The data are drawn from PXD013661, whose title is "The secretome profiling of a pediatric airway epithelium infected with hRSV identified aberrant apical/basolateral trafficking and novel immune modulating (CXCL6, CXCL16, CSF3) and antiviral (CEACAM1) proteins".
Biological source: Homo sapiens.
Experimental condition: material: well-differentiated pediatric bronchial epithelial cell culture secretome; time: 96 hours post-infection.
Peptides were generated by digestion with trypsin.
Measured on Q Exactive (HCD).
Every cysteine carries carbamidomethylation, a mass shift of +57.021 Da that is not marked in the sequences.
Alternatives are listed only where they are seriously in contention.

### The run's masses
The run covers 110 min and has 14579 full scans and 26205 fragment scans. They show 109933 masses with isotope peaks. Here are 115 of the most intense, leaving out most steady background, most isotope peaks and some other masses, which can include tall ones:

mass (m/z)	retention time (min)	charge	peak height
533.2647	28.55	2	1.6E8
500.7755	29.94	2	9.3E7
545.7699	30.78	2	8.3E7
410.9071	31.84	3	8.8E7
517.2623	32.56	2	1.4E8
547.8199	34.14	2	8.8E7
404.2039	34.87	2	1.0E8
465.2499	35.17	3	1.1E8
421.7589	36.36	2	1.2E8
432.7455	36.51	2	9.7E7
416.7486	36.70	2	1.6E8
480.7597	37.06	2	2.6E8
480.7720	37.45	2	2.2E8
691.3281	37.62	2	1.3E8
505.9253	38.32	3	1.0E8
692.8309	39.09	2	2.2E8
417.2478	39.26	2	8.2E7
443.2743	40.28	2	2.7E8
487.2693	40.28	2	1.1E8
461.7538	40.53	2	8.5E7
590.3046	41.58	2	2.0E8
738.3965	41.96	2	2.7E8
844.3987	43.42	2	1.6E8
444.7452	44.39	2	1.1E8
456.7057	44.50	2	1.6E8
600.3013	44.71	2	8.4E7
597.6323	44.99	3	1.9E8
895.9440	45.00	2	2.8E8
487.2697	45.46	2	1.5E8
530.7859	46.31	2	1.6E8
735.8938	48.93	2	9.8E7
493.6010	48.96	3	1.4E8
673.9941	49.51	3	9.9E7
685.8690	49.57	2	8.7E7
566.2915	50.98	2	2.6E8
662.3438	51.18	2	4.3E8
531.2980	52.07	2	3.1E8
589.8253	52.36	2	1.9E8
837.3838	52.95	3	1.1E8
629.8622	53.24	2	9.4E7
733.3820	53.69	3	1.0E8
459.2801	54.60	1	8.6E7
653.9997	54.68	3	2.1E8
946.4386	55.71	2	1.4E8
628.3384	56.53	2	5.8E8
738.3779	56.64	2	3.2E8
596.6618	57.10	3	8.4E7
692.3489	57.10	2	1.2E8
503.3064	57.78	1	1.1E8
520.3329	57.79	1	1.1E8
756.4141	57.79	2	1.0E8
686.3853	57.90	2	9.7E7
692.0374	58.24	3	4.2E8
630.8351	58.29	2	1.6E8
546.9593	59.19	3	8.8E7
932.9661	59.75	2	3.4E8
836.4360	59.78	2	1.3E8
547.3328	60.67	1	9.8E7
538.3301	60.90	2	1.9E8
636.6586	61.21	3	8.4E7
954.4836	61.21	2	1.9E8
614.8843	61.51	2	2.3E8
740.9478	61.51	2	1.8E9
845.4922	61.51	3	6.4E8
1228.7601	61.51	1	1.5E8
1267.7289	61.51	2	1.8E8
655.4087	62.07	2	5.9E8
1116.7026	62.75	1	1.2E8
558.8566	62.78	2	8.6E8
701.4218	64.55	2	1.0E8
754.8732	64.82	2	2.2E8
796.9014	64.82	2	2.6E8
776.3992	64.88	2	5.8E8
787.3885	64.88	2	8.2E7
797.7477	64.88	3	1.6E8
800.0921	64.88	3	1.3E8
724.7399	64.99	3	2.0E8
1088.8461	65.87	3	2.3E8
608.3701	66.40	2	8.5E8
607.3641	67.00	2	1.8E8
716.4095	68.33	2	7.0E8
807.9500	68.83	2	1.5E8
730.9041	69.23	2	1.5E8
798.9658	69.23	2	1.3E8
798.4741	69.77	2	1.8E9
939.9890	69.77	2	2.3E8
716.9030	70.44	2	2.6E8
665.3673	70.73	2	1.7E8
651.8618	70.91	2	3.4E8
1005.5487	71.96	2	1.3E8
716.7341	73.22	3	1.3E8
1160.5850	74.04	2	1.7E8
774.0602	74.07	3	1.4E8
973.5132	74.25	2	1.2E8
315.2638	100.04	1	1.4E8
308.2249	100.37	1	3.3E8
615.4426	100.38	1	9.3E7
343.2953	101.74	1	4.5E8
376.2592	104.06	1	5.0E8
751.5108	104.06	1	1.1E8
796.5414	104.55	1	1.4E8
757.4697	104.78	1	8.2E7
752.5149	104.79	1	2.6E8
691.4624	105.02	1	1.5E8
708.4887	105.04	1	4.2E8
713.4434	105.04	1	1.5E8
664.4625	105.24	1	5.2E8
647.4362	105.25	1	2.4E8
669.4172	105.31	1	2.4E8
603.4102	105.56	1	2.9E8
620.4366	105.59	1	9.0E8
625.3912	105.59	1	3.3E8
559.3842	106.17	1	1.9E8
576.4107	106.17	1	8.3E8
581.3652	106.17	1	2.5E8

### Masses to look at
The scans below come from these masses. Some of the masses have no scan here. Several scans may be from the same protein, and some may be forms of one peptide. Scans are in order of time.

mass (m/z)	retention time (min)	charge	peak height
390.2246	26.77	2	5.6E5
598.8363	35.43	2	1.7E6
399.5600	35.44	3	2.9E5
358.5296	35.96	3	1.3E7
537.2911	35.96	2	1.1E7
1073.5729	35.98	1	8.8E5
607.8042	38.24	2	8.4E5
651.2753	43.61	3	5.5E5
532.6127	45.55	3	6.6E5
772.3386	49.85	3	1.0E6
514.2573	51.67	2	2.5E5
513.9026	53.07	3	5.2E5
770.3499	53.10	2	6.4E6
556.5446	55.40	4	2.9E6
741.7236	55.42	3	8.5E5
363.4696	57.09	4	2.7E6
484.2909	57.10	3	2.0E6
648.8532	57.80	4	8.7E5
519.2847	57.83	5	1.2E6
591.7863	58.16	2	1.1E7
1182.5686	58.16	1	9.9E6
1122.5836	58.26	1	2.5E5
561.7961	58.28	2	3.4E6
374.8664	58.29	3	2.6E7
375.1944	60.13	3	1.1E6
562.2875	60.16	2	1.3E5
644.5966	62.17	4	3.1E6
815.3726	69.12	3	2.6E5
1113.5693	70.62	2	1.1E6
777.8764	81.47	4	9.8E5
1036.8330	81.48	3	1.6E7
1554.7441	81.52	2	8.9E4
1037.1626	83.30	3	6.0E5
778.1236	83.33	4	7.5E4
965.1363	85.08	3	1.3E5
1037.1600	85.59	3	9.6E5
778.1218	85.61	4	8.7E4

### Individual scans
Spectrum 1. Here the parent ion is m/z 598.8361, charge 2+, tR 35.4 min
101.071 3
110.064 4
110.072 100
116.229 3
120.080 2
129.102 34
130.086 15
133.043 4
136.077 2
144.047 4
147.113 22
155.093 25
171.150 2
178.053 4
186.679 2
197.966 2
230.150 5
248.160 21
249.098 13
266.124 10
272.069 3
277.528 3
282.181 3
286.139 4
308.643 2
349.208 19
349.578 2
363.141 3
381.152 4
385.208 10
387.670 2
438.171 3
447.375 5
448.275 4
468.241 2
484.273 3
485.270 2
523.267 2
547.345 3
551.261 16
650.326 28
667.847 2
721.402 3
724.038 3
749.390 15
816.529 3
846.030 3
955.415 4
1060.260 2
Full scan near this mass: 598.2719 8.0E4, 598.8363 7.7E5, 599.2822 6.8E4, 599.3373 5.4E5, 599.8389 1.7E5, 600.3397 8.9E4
Ion assignments: 101.071 = imm Q | 110.072 = imm H | 129.102 = y1-H2O | 130.086 = y1-NH3 | 147.113 = y1 | 230.150 = y2-H2O | 248.160 = y2 | 249.098 = b2-NH3 | 266.124 = b2 | 286.139 = int. DGL | 349.208 = y3 | 363.141 = b3-H2O | 381.152 = b3 | 385.208 = int. DGLV | 438.171 = b4 | 448.275 = y4 | 547.345 = y5 | 551.261 = b5 | 650.326 = b6 | 721.402 = a7 | 749.390 = b7 | 816.529 = y8
Suggested sequence: HQDGLVVVTTK
Estimated probability: 99%

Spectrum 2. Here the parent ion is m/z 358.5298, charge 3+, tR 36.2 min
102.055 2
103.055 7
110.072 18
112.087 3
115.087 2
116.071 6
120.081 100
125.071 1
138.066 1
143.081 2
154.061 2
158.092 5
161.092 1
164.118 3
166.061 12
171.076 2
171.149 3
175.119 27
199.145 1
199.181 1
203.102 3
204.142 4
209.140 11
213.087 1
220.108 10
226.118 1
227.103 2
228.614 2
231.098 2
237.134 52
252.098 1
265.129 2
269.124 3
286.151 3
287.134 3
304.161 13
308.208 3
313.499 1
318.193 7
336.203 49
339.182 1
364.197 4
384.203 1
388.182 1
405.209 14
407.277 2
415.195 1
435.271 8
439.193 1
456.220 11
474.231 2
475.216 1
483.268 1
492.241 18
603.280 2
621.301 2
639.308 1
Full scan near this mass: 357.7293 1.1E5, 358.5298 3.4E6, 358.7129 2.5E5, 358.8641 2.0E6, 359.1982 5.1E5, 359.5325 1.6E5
Ion assignments: 102.055 = imm E | 110.072 = imm H | 112.087 = imm R-NH3 | 120.081 = imm F | 158.092 = y1-NH3 | 171.149 = int. VV-CO | 175.119 = y1 | 199.145 = int. VV | 203.102 = int. TE-CO | 209.140 = a2 | 213.087 = int. TE-H2O | 231.098 = int. TE | 237.134 = b2 | 286.151 = y2-H2O | 287.134 = y2-NH3 | 304.161 = y2 | 308.208 = a3 | 318.193 = b3-H2O | 336.203 = b3 | 388.182 = y3-NH3 | 405.209 = y3 | 407.277 = a4 | 435.271 = b4 | 474.231 = y4-H2O | 475.216 = y4-NH3 | 483.268 = int. HVVF | 492.241 = y4 | 621.301 = y5-H2O | 639.308 = y5
Suggested sequence: VHVVFSTER
Estimated probability: 99%

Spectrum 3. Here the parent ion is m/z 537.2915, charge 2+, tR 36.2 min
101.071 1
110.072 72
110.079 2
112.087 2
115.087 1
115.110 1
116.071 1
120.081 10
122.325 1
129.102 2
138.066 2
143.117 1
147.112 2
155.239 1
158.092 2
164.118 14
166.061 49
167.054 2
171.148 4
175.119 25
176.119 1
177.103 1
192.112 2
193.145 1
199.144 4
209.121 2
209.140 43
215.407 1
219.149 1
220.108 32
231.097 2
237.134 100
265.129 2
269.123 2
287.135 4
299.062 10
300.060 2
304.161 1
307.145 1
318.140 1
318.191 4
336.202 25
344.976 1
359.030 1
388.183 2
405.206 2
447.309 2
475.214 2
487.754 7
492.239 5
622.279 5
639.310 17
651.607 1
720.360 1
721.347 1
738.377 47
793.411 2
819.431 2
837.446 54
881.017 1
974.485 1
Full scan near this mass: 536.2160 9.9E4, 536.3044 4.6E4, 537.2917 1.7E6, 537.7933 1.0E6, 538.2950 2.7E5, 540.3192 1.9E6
The same neutral mass as scan 2, at another charge and at about the same time. Shared peaks include that scan's b2, b3, y1, y2, y3, y4 and y5.
Ion assignments: 110.072 = imm H | 112.087 = imm R-NH3 | 120.081 = imm F | 158.092 = y1-NH3 | 171.148 = int. VV-CO | 175.119 = y1 | 199.144 = int. VV | 209.140 = a2 | 231.097 = int. TE | 237.134 = b2 | 287.135 = y2-NH3 | 304.161 = y2 | 318.191 = b3-H2O | 336.202 = b3 | 388.183 = y3-NH3 | 405.206 = y3 | 475.214 = y4-NH3 | 487.754 = y8²⁺ | 492.239 = y4 | 622.279 = y5-NH3 | 639.310 = y5 | 720.360 = y6-H2O | 721.347 = y6-NH3 | 738.377 = y6 | 819.431 = y7-H2O | 837.446 = y7
Suggested sequence: VHVVFSTER
Estimated probability: 99%

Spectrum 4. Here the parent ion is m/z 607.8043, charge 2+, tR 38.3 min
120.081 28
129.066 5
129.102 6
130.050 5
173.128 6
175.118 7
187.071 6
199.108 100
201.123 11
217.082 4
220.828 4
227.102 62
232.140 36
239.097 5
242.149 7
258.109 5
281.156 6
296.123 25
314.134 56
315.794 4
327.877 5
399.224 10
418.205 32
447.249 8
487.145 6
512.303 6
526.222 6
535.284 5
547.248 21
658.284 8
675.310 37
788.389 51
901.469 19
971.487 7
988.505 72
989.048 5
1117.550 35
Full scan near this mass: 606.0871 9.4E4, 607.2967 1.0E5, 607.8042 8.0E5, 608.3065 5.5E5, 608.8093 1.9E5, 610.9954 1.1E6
Ion assignments: 173.128 = int. SL-CO | 175.118 = y1 | 187.071 = int. EG | 199.108 = a2 | 201.123 = int. SL | 217.082 = int. ES | 227.102 = b2 | 232.140 = y2 | 242.149 = int. LQ | 258.109 = int. QE | 296.123 = b3-H2O | 314.134 = b3 | 418.205 = y4 | 547.248 = y5 | 658.284 = y6-NH3 | 675.310 = y6 | 788.389 = y7 | 901.469 = y8 | 971.487 = y9-NH3 | 988.505 = y9 | 1117.550 = y10
Suggested sequence: PESLLQEGEGR
Estimated probability: 99%

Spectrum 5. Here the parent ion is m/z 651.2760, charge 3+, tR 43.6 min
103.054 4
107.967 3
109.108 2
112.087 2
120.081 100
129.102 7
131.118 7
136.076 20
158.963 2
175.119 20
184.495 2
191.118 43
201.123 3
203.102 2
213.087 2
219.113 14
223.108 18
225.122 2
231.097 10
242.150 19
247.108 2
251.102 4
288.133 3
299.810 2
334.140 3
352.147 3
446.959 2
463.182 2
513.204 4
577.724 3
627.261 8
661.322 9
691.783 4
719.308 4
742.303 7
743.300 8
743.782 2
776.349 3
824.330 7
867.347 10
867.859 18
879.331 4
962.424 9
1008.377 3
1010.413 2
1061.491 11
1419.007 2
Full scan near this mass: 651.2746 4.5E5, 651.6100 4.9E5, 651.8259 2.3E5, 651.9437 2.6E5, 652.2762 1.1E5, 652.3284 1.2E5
Ion assignments: 112.087 = imm R-NH3 | 120.081 = imm F | 136.076 = imm Y | 175.119 = y1 | 191.118 = a2 | 203.102 = int. TE-CO | 213.087 = int. TE-H2O | 219.113 = b2 | 223.108 = int. SY-CO | 231.097 = int. TE | 251.102 = int. SY | 288.133 = b3-H2O | 334.140 = int. SYT-H2O | 352.147 = int. SYT | 513.204 = y8²⁺ | 577.724 = y9²⁺ | 627.261 = y10²⁺ | 691.783 = y11²⁺ | 719.308 = y6-NH3 | 742.303 = y12²⁺ | 867.347 = y14²⁺ | 879.331 = y7-NH3 | 1008.377 = y8-NH3
Suggested sequence: AFSYTEVEECGCMGRR
Estimated probability: 90%
Looks chimeric with: LQVWDTAGQER/2 at m/z 651.82, with 242.150 = b2 | 661.322 = y6 | 776.349 = y7 | 962.424 = y8 | 1061.491 = y9

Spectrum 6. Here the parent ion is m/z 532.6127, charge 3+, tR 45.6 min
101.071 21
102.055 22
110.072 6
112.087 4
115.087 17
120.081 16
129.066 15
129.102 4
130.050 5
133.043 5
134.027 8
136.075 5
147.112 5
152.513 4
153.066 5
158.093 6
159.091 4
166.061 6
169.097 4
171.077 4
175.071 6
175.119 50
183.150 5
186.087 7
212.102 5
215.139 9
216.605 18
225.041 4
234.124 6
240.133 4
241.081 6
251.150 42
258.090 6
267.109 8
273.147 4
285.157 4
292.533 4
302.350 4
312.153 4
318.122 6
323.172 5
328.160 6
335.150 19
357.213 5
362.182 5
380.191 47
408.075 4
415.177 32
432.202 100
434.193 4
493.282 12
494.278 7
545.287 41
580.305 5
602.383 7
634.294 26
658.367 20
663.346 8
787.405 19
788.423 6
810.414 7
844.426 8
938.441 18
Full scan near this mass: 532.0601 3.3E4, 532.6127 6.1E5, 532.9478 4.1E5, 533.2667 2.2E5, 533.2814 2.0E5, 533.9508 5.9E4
Ion assignments: 101.071 = imm Q | 102.055 = imm E | 110.072 = imm H | 112.087 = imm R-NH3 | 133.043 = imm C(cam) | 158.093 = y1-NH3 | 175.119 = y1 | 216.605 = y3²⁺ | 251.150 = b2 | 258.090 = int. PC | 267.109 = int. HE | 273.147 = y4²⁺ | 318.122 = y2-NH3 | 335.150 = y2 | 362.182 = b3-H2O | 380.191 = b3 | 415.177 = y3-NH3 | 432.202 = y3 | 493.282 = b4 | 545.287 = y4 | 580.305 = b5 | 658.367 = y5 | 663.346 = b6-H2O | 787.405 = y6 | 938.441 = b8
Suggested sequence: LHELSTQEIIPCR
Estimated probability: 99%

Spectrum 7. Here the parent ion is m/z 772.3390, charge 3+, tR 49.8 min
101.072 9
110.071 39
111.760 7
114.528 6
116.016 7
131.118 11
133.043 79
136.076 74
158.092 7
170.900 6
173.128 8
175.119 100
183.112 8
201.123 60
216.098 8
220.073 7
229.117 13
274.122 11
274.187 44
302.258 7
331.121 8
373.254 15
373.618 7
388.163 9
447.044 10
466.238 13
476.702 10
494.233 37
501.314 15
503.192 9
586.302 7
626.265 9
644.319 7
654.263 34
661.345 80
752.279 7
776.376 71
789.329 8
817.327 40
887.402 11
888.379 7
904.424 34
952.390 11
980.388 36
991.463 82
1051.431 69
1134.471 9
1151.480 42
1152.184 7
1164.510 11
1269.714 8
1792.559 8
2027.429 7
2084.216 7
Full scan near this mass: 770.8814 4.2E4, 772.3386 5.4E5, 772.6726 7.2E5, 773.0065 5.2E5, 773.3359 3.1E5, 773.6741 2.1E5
Ion assignments: 101.072 = imm Q | 110.071 = imm H | 133.043 = imm C(cam) | 136.076 = imm Y | 158.092 = y1-NH3 | 175.119 = y1 | 201.123 = a2 | 216.098 = int. SQ | 229.117 = b2 | 274.122 = int. LC | 274.187 = y2 | 331.121 = int. SQD | 373.254 = y3 | 388.163 = int. CQV | 466.238 = a5 | 494.233 = b5 | 501.314 = y4 | 503.192 = int. DCQV | 626.265 = a6 | 644.319 = y5-NH3 | 654.263 = b6 | 661.345 = y5 | 776.376 = y6 | 789.329 = a7 | 817.327 = b7 | 887.402 = y7-NH3 | 904.424 = y7 | 952.390 = a8 | 980.388 = b8 | 991.463 = y8 | 1051.431 = b9 | 1134.471 = y9-NH3 | 1151.480 = y9 | 1164.510 = b10
Suggested sequence: DLAGHCYYALCSQDCQVVR
Estimated probability: 99%

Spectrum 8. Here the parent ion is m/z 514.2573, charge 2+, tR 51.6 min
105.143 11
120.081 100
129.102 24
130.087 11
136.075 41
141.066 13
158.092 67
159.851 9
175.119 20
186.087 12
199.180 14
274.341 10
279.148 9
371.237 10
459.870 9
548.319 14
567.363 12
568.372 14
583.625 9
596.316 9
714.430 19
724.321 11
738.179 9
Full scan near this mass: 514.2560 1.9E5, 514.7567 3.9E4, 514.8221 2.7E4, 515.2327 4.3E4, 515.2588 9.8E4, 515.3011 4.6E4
Ion assignments: none
Suggested sequence: none found

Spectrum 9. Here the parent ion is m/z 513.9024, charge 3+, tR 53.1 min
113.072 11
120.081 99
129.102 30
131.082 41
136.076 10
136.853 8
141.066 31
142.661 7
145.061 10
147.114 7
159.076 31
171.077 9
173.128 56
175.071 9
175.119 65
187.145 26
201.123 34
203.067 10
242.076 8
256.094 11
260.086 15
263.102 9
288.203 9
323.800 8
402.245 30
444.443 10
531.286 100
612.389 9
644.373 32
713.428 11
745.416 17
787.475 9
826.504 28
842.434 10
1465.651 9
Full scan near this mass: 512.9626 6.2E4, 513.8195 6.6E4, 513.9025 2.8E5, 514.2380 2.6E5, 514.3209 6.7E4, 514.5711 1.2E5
Ion assignments: 120.081 = imm F | 131.082 = a2 | 141.066 = b2-H2O | 145.061 = int. SG | 159.076 = b2 | 175.071 = int. DS-CO | 175.119 = y1 | 203.067 = int. DS | 242.076 = int. DSG-H2O | 256.094 = b3-H2O | 260.086 = int. DSG | 263.102 = int. DF | 288.203 = y2 | 402.245 = y3 | 531.286 = y4 | 644.373 = y5 | 745.416 = y6 | 842.434 = y7-H2O | 1465.651 = y13-NH3
Suggested sequence: GTDSGDFDTLENLR
Estimated probability: 99%

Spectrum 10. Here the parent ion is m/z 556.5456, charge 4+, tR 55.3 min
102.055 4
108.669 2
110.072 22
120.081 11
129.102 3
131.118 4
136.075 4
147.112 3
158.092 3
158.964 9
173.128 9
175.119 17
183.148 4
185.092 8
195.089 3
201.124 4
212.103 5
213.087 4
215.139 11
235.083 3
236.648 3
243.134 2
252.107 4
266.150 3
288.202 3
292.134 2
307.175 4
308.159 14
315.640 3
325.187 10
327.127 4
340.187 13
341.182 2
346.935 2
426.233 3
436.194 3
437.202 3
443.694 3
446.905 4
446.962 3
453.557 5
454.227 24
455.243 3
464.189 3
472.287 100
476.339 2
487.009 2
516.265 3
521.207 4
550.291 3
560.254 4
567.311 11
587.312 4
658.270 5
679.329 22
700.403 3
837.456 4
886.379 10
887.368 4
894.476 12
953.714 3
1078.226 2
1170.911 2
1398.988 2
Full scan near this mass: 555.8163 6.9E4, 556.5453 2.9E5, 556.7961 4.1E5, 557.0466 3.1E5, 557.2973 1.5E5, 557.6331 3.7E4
Ion assignments: 102.055 = imm E | 110.072 = imm H | 158.092 = y1-NH3 | 173.128 = int. SI-CO | 175.119 = y1 | 185.092 = int. PS | 195.089 = int. HG | 201.124 = int. SI | 212.103 = b2 | 213.087 = int. PD | 215.139 = int. LE-CO | 236.648 = y4²⁺ | 243.134 = int. LE | 252.107 = int. NH | 288.202 = y2 | 307.175 = b3-H2O | 308.159 = b3-NH3 | 325.187 = b3 | 327.127 = int. PDN | 340.187 = int. PLE | 426.233 = a4 | 437.202 = b4-NH3 | 454.227 = b4 | 464.189 = int. PDNH | 472.287 = y4 | 516.265 = y9²⁺ | 521.207 = int. PDNHG | 550.291 = b5-NH3 | 567.311 = b5 | 587.312 = y5 | 658.270 = int. PDNHGH | 679.329 = y12²⁺ | 700.403 = y6 | 837.456 = y7 | 894.476 = y8
Suggested sequence: NPLEIVSIPDNHGHIDPSLR
Estimated probability: 99%

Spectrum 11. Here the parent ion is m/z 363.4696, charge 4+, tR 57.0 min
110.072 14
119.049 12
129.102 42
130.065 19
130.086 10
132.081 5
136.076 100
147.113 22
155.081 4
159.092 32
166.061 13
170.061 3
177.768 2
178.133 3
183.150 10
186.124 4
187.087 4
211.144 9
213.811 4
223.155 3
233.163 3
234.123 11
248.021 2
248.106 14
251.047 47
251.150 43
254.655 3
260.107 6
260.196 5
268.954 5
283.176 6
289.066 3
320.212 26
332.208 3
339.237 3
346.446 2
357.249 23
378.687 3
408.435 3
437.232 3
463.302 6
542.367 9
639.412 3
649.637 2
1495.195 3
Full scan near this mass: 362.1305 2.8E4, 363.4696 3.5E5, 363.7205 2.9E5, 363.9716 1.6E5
Ion assignments: 110.072 = imm H | 129.102 = y1-H2O | 130.086 = y1-NH3 | 136.076 = imm Y | 147.113 = y1 | 155.081 = int. PG | 159.092 = imm W | 183.150 = int. PL-CO | 186.124 = int. GK | 211.144 = int. PL | 213.811 = y6³⁺ | 223.155 = a2 | 251.150 = b2 | 260.196 = y2 | 283.176 = int. PGK | 320.212 = y6²⁺ | 339.237 = y3-H2O | 357.249 = y3 | 463.302 = b4 | 542.367 = y5 | 639.412 = y6
Suggested sequence: IHLVWYPGKPLK
Estimated probability: 99%

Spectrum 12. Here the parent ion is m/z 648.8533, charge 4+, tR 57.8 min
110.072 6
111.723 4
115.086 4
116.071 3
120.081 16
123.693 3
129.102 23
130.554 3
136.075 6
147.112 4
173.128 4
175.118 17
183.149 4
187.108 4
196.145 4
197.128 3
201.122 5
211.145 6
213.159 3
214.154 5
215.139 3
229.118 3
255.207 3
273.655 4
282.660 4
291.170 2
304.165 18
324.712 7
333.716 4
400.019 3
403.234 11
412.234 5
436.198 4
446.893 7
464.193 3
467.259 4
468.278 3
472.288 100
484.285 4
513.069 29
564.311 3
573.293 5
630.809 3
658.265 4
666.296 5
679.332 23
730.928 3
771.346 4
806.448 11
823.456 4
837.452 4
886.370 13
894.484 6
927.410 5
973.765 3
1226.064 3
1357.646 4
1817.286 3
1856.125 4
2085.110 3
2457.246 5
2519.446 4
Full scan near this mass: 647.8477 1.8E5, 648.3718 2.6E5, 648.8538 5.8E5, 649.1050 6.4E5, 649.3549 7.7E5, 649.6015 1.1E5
Against scan 10, this peptide measures about 369.23 Da heavier. The peaks in common include scan 10's y1, y4, y7, y8 and y12²⁺. Moved by the same mass: scan 10's b4 to 823.456 (b7 here).
Ion assignments: 110.072 = imm H | 173.128 = int. SI-CO | 175.118 = y1 | 183.149 = int. PL-CO | 187.108 = int. VS | 201.122 = int. SI | 211.145 = int. PL | 213.159 = int. IV | 214.154 = a2 | 229.118 = int. ID | 282.660 = b5-NH3²⁺ | 291.170 = b5²⁺ | 403.234 = b7-H2O²⁺ | 412.234 = b7²⁺ | 467.259 = b4-NH3 | 472.288 = y4 | 484.285 = b4 | 564.311 = b5-NH3 | 573.293 = y10²⁺ | 630.809 = y11²⁺ | 658.265 = int. PDNHGH | 679.332 = y12²⁺ | 806.448 = b7-NH3 | 823.456 = b7 | 837.452 = y7 | 894.484 = y8 | 1357.646 = y12
Suggested sequence: QLKNPLEIVSIPDNHGHIDPSLR
Estimated probability: 90%

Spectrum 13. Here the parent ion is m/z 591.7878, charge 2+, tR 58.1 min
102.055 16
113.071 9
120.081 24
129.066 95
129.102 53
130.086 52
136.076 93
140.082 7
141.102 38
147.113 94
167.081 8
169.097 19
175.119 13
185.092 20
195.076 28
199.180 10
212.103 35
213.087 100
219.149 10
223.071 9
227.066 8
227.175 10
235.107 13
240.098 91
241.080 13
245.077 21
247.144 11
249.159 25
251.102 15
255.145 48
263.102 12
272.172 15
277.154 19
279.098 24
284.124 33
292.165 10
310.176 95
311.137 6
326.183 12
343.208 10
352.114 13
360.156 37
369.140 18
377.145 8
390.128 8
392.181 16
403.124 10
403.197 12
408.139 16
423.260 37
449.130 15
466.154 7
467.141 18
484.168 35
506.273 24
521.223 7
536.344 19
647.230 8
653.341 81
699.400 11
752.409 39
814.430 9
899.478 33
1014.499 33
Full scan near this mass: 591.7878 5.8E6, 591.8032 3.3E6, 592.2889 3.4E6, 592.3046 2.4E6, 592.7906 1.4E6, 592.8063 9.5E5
Ion assignments: 102.055 = imm E | 129.102 = y1-H2O | 130.086 = y1-NH3 | 136.076 = imm Y | 147.113 = y1 | 212.103 = a2 | 223.071 = b2-NH3 | 240.098 = b2 | 292.165 = y2-H2O | 310.176 = y2 | 352.114 = b3-NH3 | 369.140 = b3 | 390.128 = int. EDY-H2O | 392.181 = int. DYL | 408.139 = int. EDY | 423.260 = y3 | 466.154 = b4-H2O | 467.141 = b4-NH3 | 484.168 = b4 | 521.223 = int. EDYL | 536.344 = y4 | 647.230 = b5 | 699.400 = y5 | 814.430 = y6
Suggested sequence: (-17.03)-QQEDYLLYK
Estimated probability: 99%
Looks chimeric with: APDFVFYAPR/2 at m/z 591.80, with 169.097 = b2 | 175.119 = y1 | 272.172 = y2 | 284.124 = b3 | 343.208 = y3 | 506.273 = y4 | 653.341 = y5 | 752.409 = y6 | 899.478 = y7 | 1014.499 = y8

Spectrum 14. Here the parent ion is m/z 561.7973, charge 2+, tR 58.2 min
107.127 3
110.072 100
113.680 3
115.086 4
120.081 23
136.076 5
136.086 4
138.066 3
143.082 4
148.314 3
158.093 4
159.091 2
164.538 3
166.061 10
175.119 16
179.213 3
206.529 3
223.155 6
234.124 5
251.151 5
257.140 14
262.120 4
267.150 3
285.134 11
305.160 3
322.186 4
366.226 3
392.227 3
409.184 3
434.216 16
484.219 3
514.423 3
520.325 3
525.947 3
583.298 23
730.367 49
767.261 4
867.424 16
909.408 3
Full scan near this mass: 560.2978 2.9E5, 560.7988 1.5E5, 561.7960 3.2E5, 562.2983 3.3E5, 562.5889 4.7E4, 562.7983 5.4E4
Ion assignments: 110.072 = imm H | 115.086 = a2 | 120.081 = imm F | 143.082 = b2 | 158.093 = y1-NH3 | 175.119 = y1 | 223.155 = int. LH-CO | 234.124 = int. FN-CO | 251.151 = int. LH | 257.140 = int. HF-CO | 262.120 = int. FN | 285.134 = int. HF | 305.160 = y2-NH3 | 322.186 = y2 | 409.184 = int. FFN | 434.216 = y6²⁺ | 583.298 = y4 | 730.367 = y5 | 867.424 = y6
Suggested sequence: AALHFFNFR
Estimated probability: 99%

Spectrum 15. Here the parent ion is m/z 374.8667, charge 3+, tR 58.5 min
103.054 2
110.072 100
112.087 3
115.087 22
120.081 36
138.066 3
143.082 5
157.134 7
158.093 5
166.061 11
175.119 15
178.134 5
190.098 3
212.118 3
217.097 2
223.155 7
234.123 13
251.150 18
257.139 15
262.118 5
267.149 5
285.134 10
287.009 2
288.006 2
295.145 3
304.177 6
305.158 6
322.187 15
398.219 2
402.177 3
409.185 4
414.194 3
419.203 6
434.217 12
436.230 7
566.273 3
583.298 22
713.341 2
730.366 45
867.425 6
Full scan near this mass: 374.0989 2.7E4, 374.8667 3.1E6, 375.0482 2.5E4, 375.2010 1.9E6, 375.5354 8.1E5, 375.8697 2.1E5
Same neutral mass as scan 14, in a different charge state and at about the same time. The peaks in common include that scan's b2, y1, y2, y4, y5, y6 and y6²⁺.
Ion assignments: 110.072 = imm H | 112.087 = imm R-NH3 | 115.087 = a2 | 120.081 = imm F | 143.082 = b2 | 158.093 = y1-NH3 | 175.119 = y1 | 223.155 = int. LH-CO | 234.123 = int. FN-CO | 251.150 = int. LH | 257.139 = int. HF-CO | 262.118 = int. FN | 267.149 = int. FF-CO | 285.134 = int. HF | 295.145 = int. FF | 304.177 = y2-H2O | 305.158 = y2-NH3 | 322.187 = y2 | 398.219 = int. LHF | 409.185 = int. FFN | 419.203 = y3-NH3 | 434.217 = y6²⁺ | 436.230 = y3 | 566.273 = y4-NH3 | 583.298 = y4 | 713.341 = y5-NH3 | 730.366 = y5 | 867.425 = y6
Suggested sequence: AALHFFNFR
Estimated probability: 99%

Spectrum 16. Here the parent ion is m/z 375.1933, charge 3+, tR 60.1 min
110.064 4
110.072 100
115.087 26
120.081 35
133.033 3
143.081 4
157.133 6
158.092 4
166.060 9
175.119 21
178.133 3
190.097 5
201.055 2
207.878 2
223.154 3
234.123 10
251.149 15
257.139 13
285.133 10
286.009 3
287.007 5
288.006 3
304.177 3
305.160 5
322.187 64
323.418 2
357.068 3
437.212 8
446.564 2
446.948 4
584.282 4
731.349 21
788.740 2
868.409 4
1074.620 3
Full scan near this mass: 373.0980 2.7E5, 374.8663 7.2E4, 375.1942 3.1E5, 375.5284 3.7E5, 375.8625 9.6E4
Against scan 14, the neutral mass is about 0.98 Da heavier. The peaks in common include that scan's b2, y1 and y2. Moved by the same mass: scan 14's y4 to 584.282, y5 to 731.349, y6 to 868.409.
Ion assignments: 110.072 = imm H | 115.087 = a2 | 120.081 = imm F | 143.081 = b2 | 158.092 = y1-NH3 | 175.119 = y1 | 223.154 = int. LH-CO | 251.149 = int. LH | 257.139 = int. HF-CO | 285.133 = int. HF | 304.177 = y2-H2O | 305.160 = y2-NH3 | 322.187 = y2 | 437.212 = y3 | 584.282 = y4 | 731.349 = y5 | 868.409 = y6
Suggested sequence: AALHFFN(+0.98)FR
Estimated probability: 99%

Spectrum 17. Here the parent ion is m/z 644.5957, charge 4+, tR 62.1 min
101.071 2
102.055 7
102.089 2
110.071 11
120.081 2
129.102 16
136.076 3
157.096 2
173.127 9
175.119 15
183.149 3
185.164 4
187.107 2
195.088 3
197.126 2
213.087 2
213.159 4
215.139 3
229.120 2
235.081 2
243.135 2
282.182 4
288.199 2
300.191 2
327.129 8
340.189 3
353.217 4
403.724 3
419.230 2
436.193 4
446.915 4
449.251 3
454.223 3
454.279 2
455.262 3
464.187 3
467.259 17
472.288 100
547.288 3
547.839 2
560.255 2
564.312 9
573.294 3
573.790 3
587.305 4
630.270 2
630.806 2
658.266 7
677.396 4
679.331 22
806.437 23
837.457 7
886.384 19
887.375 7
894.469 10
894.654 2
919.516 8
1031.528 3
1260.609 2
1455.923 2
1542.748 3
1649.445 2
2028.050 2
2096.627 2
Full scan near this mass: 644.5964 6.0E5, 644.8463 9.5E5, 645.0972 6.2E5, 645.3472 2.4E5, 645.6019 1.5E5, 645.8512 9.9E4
Relative to scan 12, the neutral mass is about 17.03 Da lighter. The peaks in common include scan 12's y1, y4, y7, y8, y10²⁺, y11²⁺ and y12²⁺. Moved by the same mass, divided by the ion's charge: that scan's b4 to 467.259, b7 to 806.437, b7²⁺ to 403.724.
Ion assignments: 101.071 = imm Q | 102.055 = imm E | 110.071 = imm H | 175.119 = y1 | 185.164 = int. IV-CO | 187.107 = int. VS | 195.088 = int. HG | 197.126 = a2 | 213.087 = int. PD | 213.159 = int. IV | 215.139 = int. LE-CO | 243.135 = int. LE | 282.182 = int. IVS-H2O | 288.199 = y2 | 300.191 = int. IVS | 327.129 = int. PDN | 353.217 = b3 | 403.724 = b7²⁺ | 419.230 = y7²⁺ | 449.251 = b4-H2O | 454.279 = y4-H2O | 455.262 = y4-NH3 | 464.187 = int. PDNH | 467.259 = b4 | 472.288 = y4 | 547.288 = b5-NH3 | 564.312 = b5 | 573.294 = y10²⁺ | 587.305 = y5 | 630.806 = y11²⁺ | 658.266 = int. PDNHGH | 677.396 = b6 | 679.331 = y12²⁺ | 806.437 = b7 | 837.457 = y7 | 894.469 = y8 | 919.516 = b8 | 1031.528 = y9 | 1260.609 = y11
Suggested sequence: (-17.03)-QLKNPLEIVSIPDNHGHIDPSLR
Estimated probability: 99%

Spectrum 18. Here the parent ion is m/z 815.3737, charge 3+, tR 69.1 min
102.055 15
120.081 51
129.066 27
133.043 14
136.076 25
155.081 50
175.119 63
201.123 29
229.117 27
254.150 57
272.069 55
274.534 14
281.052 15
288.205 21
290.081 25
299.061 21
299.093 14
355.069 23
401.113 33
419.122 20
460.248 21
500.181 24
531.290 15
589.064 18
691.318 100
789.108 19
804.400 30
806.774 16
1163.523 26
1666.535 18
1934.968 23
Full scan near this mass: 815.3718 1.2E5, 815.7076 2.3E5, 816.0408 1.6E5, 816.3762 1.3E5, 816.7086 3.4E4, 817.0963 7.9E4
Ion assignments: 102.055 = a1 | 120.081 = imm F | 129.066 = int. AG | 133.043 = imm C(cam) | 136.076 = imm Y | 155.081 = int. PG | 175.119 = y1 | 201.123 = int. VT | 229.117 = int. EV | 254.150 = int. PGV | 272.069 = b2-H2O | 290.081 = b2 | 401.113 = b3-H2O | 419.122 = b3 | 460.248 = y4 | 500.181 = b4-H2O | 531.290 = y5 | 691.318 = y6 | 804.400 = y7 | 1163.523 = y10
Suggested sequence: ECEVFYPGVVTNNMICAGLDR
Estimated probability: 90%

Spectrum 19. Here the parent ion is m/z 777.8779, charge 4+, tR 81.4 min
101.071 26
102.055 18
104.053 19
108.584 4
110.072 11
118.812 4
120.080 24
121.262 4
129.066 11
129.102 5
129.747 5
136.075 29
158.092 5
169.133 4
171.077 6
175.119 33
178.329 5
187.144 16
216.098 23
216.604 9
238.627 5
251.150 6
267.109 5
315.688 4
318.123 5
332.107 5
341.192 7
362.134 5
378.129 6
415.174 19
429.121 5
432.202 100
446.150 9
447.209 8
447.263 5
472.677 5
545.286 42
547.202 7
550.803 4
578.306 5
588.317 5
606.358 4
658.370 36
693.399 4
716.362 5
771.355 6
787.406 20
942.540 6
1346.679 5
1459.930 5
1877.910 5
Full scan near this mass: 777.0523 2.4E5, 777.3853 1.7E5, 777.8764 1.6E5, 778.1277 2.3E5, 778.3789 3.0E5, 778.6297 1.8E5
Against scan 6, the neutral mass is about 1512.67 Da heavier. The peaks in common include that scan's y1, y3, y3²⁺, y4, y5 and y6.
Ion assignments: 101.071 = imm Q | 102.055 = imm E | 110.072 = imm H | 120.080 = imm F | 136.075 = imm Y | 158.092 = y1-NH3 | 175.119 = y1 | 216.098 = b2 | 216.604 = y3²⁺ | 251.150 = int. LH | 267.109 = int. HE | 318.123 = y2-NH3 | 332.107 = int. DDT | 378.129 = int. DFD | 415.174 = y3-NH3 | 429.121 = b4-NH3 | 432.202 = y3 | 446.150 = b4 | 545.286 = y4 | 547.202 = b5 | 658.370 = y5 | 787.406 = y6
Suggested sequence: TNDDTIDFDYTVLLHELSTQEIIPCR
Estimated probability: 90%

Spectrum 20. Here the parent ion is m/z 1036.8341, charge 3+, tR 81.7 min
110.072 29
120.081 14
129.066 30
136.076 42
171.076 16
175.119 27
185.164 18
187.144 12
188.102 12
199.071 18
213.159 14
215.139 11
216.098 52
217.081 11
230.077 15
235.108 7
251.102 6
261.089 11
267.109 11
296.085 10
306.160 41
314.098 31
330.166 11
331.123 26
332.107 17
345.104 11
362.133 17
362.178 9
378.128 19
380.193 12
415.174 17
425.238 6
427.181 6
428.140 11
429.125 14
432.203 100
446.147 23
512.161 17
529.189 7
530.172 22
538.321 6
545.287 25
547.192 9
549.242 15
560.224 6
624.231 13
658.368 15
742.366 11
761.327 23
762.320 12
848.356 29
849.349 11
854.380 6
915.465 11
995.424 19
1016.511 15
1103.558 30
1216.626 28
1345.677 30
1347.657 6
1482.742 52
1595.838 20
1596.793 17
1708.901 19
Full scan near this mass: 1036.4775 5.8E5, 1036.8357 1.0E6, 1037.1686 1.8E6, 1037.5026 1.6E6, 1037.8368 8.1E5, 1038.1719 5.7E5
Same neutral mass as scan 19, in a different charge state and at about the same time. Recurring here: that scan's b2, b4, b5, y1, y3, y4 and y5.
Ion assignments: 110.072 = imm H | 120.081 = imm F | 136.076 = imm Y | 175.119 = y1 | 187.144 = int. TI-CO | 188.102 = a2 | 199.071 = b2-NH3 | 215.139 = int. TI | 216.098 = b2 | 217.081 = int. DT | 230.077 = int. ND | 267.109 = int. HE | 314.098 = b3-NH3 | 330.166 = int. DTI | 331.123 = b3 | 332.107 = int. DDT | 345.104 = int. NDD | 378.128 = int. DFD | 380.193 = int. LHE | 415.174 = y3-NH3 | 428.140 = b4-H2O | 429.125 = b4-NH3 | 432.203 = y3 | 446.147 = b4 | 529.189 = b5-H2O | 530.172 = b5-NH3 | 545.287 = y4 | 547.192 = b5 | 658.368 = y5 | 915.465 = y7 | 1016.511 = y8 | 1103.558 = y9 | 1216.626 = y10 | 1345.677 = y11 | 1482.742 = y12 | 1595.838 = y13 | 1708.901 = y14
Suggested sequence: TNDDTIDFDYTVLLHELSTQEIIPCR
Estimated probability: 99%
Looks chimeric with: VIETLLM(+15.99)DTPSSYEAAMELFSPDQDMR/3 at m/z 1035.81, with 213.159 = b2 | 306.160 = y2 | 549.242 = y4 | 761.327 = y6 | 848.356 = y7 | 995.424 = y8

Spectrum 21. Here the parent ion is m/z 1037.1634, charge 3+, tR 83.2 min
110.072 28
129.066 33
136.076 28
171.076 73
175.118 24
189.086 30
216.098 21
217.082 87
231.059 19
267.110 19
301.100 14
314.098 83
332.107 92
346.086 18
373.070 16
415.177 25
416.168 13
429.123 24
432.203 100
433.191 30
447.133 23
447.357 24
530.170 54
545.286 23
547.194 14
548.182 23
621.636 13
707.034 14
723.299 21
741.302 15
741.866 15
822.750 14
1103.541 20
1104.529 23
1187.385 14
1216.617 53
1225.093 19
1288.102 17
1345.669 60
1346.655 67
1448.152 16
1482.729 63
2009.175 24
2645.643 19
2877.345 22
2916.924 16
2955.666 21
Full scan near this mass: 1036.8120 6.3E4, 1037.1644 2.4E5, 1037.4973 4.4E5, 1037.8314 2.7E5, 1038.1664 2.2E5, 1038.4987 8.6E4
Relative to scan 19, the neutral mass is about 0.99 Da heavier. The peaks in common include scan 19's y1, y3 and y4. Moved by the same mass: that scan's b2 to 217.082, b4 to 447.133, b5 to 548.182.
Ion assignments: 110.072 = imm H | 136.076 = imm Y | 175.118 = y1 | 189.086 = a2 | 217.082 = b2 | 231.059 = int. N(+0.98)D | 267.110 = int. HE | 314.098 = b3-H2O | 332.107 = b3 | 346.086 = int. N(+0.98)DD | 415.177 = y3-NH3 | 429.123 = b4-H2O | 432.203 = y3 | 447.133 = b4 | 530.170 = b5-H2O | 545.286 = y4 | 548.182 = b5 | 741.866 = y12²⁺ | 1103.541 = y9 | 1216.617 = y10 | 1225.093 = y20²⁺ | 1345.669 = y11 | 1482.729 = y12
Suggested sequence: TN(+0.98)DDTIDFDYTVLLHELSTQEIIPCR
Estimated probability: 85%
Competing matches: anything else [15%]

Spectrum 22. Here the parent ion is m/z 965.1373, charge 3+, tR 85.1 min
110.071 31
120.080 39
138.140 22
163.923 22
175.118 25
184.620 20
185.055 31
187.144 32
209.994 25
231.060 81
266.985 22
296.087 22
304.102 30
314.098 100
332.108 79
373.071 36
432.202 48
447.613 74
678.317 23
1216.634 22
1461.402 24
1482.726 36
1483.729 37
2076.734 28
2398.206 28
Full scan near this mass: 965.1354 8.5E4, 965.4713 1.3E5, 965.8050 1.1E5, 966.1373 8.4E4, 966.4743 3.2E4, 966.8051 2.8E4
Compared with scan 20, the neutral mass is about 215.09 Da lighter. Shared peaks include scan 20's y1, y3, y10 and y12. Shifted by that mass: that scan's b4 to 231.060 (b2 here), b5 to 332.108 (b3 here).
Ion assignments: 110.071 = imm H | 120.080 = imm F | 175.118 = y1 | 231.060 = b2 | 314.098 = b3-H2O | 332.108 = b3 | 432.202 = y3 | 1216.634 = y10 | 1482.726 = y12 | 1483.729 = y12 13C
Suggested sequence: DDTIDFDYTVLLHELSTQEIIPCR
Estimated probability: 90%

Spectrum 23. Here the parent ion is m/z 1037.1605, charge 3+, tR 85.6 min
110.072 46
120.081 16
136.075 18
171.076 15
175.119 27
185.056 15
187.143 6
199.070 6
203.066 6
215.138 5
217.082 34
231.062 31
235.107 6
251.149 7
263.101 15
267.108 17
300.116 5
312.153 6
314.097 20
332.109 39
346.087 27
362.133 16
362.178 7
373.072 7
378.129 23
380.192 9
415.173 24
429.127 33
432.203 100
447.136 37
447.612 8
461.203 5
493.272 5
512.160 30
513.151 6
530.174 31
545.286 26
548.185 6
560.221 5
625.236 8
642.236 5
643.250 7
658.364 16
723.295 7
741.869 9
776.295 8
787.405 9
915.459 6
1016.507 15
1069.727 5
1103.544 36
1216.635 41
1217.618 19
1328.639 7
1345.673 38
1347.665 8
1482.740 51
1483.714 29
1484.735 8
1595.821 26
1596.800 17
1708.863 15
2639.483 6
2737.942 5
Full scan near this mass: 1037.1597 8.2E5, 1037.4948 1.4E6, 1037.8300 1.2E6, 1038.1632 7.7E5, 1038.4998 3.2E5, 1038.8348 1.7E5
The same precursor as scan 21, but 2 min later. The peaks in common include that scan's y1, y3, y4, y9, y10, y11, y12 and y12²⁺.
Ion assignments: 110.072 = imm H | 120.081 = imm F | 136.075 = imm Y | 175.119 = y1 | 187.143 = int. TI-CO | 199.070 = b2-H2O | 203.066 = int. N(+0.98)D-CO | 215.138 = int. TI | 217.082 = b2 | 231.062 = int. N(+0.98)D | 235.107 = int. DF-CO | 251.149 = int. LH | 263.101 = int. DF | 267.108 = int. HE | 314.097 = b3-H2O | 332.109 = b3 | 346.087 = int. N(+0.98)DD | 378.129 = int. DFD | 380.192 = int. LHE | 415.173 = y3-NH3 | 429.127 = b4-H2O | 432.203 = y3 | 447.136 = b4 | 530.174 = b5-H2O | 545.286 = y4 | 548.185 = b5 | 643.250 = b6-H2O | 658.364 = y5 | 741.869 = y12²⁺ | 776.295 = b7 | 787.405 = y6 | 915.459 = y7 | 1016.507 = y8 | 1103.544 = y9 | 1216.635 = y10 | 1328.639 = y11-NH3 | 1345.673 = y11 | 1482.740 = y12 | 1595.821 = y13
Suggested sequence: TN(+0.98)DDTIDFDYTVLLHELSTQEIIPCR
Estimated probability: 98%

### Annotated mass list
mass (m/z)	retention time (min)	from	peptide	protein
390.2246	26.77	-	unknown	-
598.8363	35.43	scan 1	HQDGLVVVTTK	MUC5AC
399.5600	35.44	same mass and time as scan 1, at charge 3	HQDGLVVVTTK	MUC5AC
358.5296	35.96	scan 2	VHVVFSTER	RARRES1
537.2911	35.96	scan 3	VHVVFSTER	RARRES1
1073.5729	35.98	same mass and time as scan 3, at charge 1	VHVVFSTER	RARRES1
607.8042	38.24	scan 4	PESLLQEGEGR	RARRES1
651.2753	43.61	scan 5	AFSYTEVEECGCMGRR	MUC5AC
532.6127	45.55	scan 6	LHELSTQEIIPCR	RARRES1
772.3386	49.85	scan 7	DLAGHCYYALCSQDCQVVR	MUC5AC
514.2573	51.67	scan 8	unknown	-
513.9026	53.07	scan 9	GTDSGDFDTLENLR	MUC5AC
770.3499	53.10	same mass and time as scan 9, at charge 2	GTDSGDFDTLENLR	MUC5AC
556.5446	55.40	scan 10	NPLEIVSIPDNHGHIDPSLR	RARRES1
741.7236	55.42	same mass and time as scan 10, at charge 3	NPLEIVSIPDNHGHIDPSLR	RARRES1
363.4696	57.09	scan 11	IHLVWYPGKPLK	RARRES1
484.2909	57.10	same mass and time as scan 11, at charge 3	IHLVWYPGKPLK	RARRES1
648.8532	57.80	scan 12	QLKNPLEIVSIPDNHGHIDPSLR	RARRES1
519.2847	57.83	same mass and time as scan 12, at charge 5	QLKNPLEIVSIPDNHGHIDPSLR	RARRES1
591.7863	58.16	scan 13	(-17.03)-QQEDYLLYK	RARRES1
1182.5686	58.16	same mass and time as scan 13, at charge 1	(-17.03)-QQEDYLLYK	RARRES1
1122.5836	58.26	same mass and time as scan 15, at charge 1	AALHFFNFR	RARRES1
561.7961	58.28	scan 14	AALHFFNFR	RARRES1
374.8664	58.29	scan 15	AALHFFNFR	RARRES1
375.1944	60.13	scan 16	AALHFFN(+0.98)FR	RARRES1
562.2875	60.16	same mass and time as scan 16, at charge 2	AALHFFN(+0.98)FR	RARRES1
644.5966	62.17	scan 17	(-17.03)-QLKNPLEIVSIPDNHGHIDPSLR	RARRES1
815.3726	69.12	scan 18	ECEVFYPGVVTNNMICAGLDR	KLK10
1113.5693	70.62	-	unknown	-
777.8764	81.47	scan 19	TNDDTIDFDYTVLLHELSTQEIIPCR	RARRES1
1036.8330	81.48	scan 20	TNDDTIDFDYTVLLHELSTQEIIPCR	RARRES1
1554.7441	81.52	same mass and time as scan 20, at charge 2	TNDDTIDFDYTVLLHELSTQEIIPCR	RARRES1
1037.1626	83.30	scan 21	TN(+0.98)DDTIDFDYTVLLHELSTQEIIPCR	RARRES1
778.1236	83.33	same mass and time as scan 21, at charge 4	TN(+0.98)DDTIDFDYTVLLHELSTQEIIPCR	RARRES1
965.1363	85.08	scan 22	DDTIDFDYTVLLHELSTQEIIPCR	RARRES1
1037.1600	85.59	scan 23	TN(+0.98)DDTIDFDYTVLLHELSTQEIIPCR	RARRES1
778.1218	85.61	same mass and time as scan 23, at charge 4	TN(+0.98)DDTIDFDYTVLLHELSTQEIIPCR	RARRES1

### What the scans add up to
- Scans 1, 5, 7 and 9: 4 peptides of Mucin-5AC (MUC5AC, P98088). These scans cover residues 1401-1414, 4802-4820, 5485-5495 and 5603-5618 of its 5654 residues.
- Scans 2, 3, 4, 6, 10, 11, 12, 13, 14, 15, 16, 17, 19, 20, 21, 22 and 23: 10 peptides of Retinoic acid receptor responder protein 1 (RARRES1, P49788). These scans cover residues 65-73, 101-109, 112-122, 155-163, 167-189 and 226-263 of its 294 residues.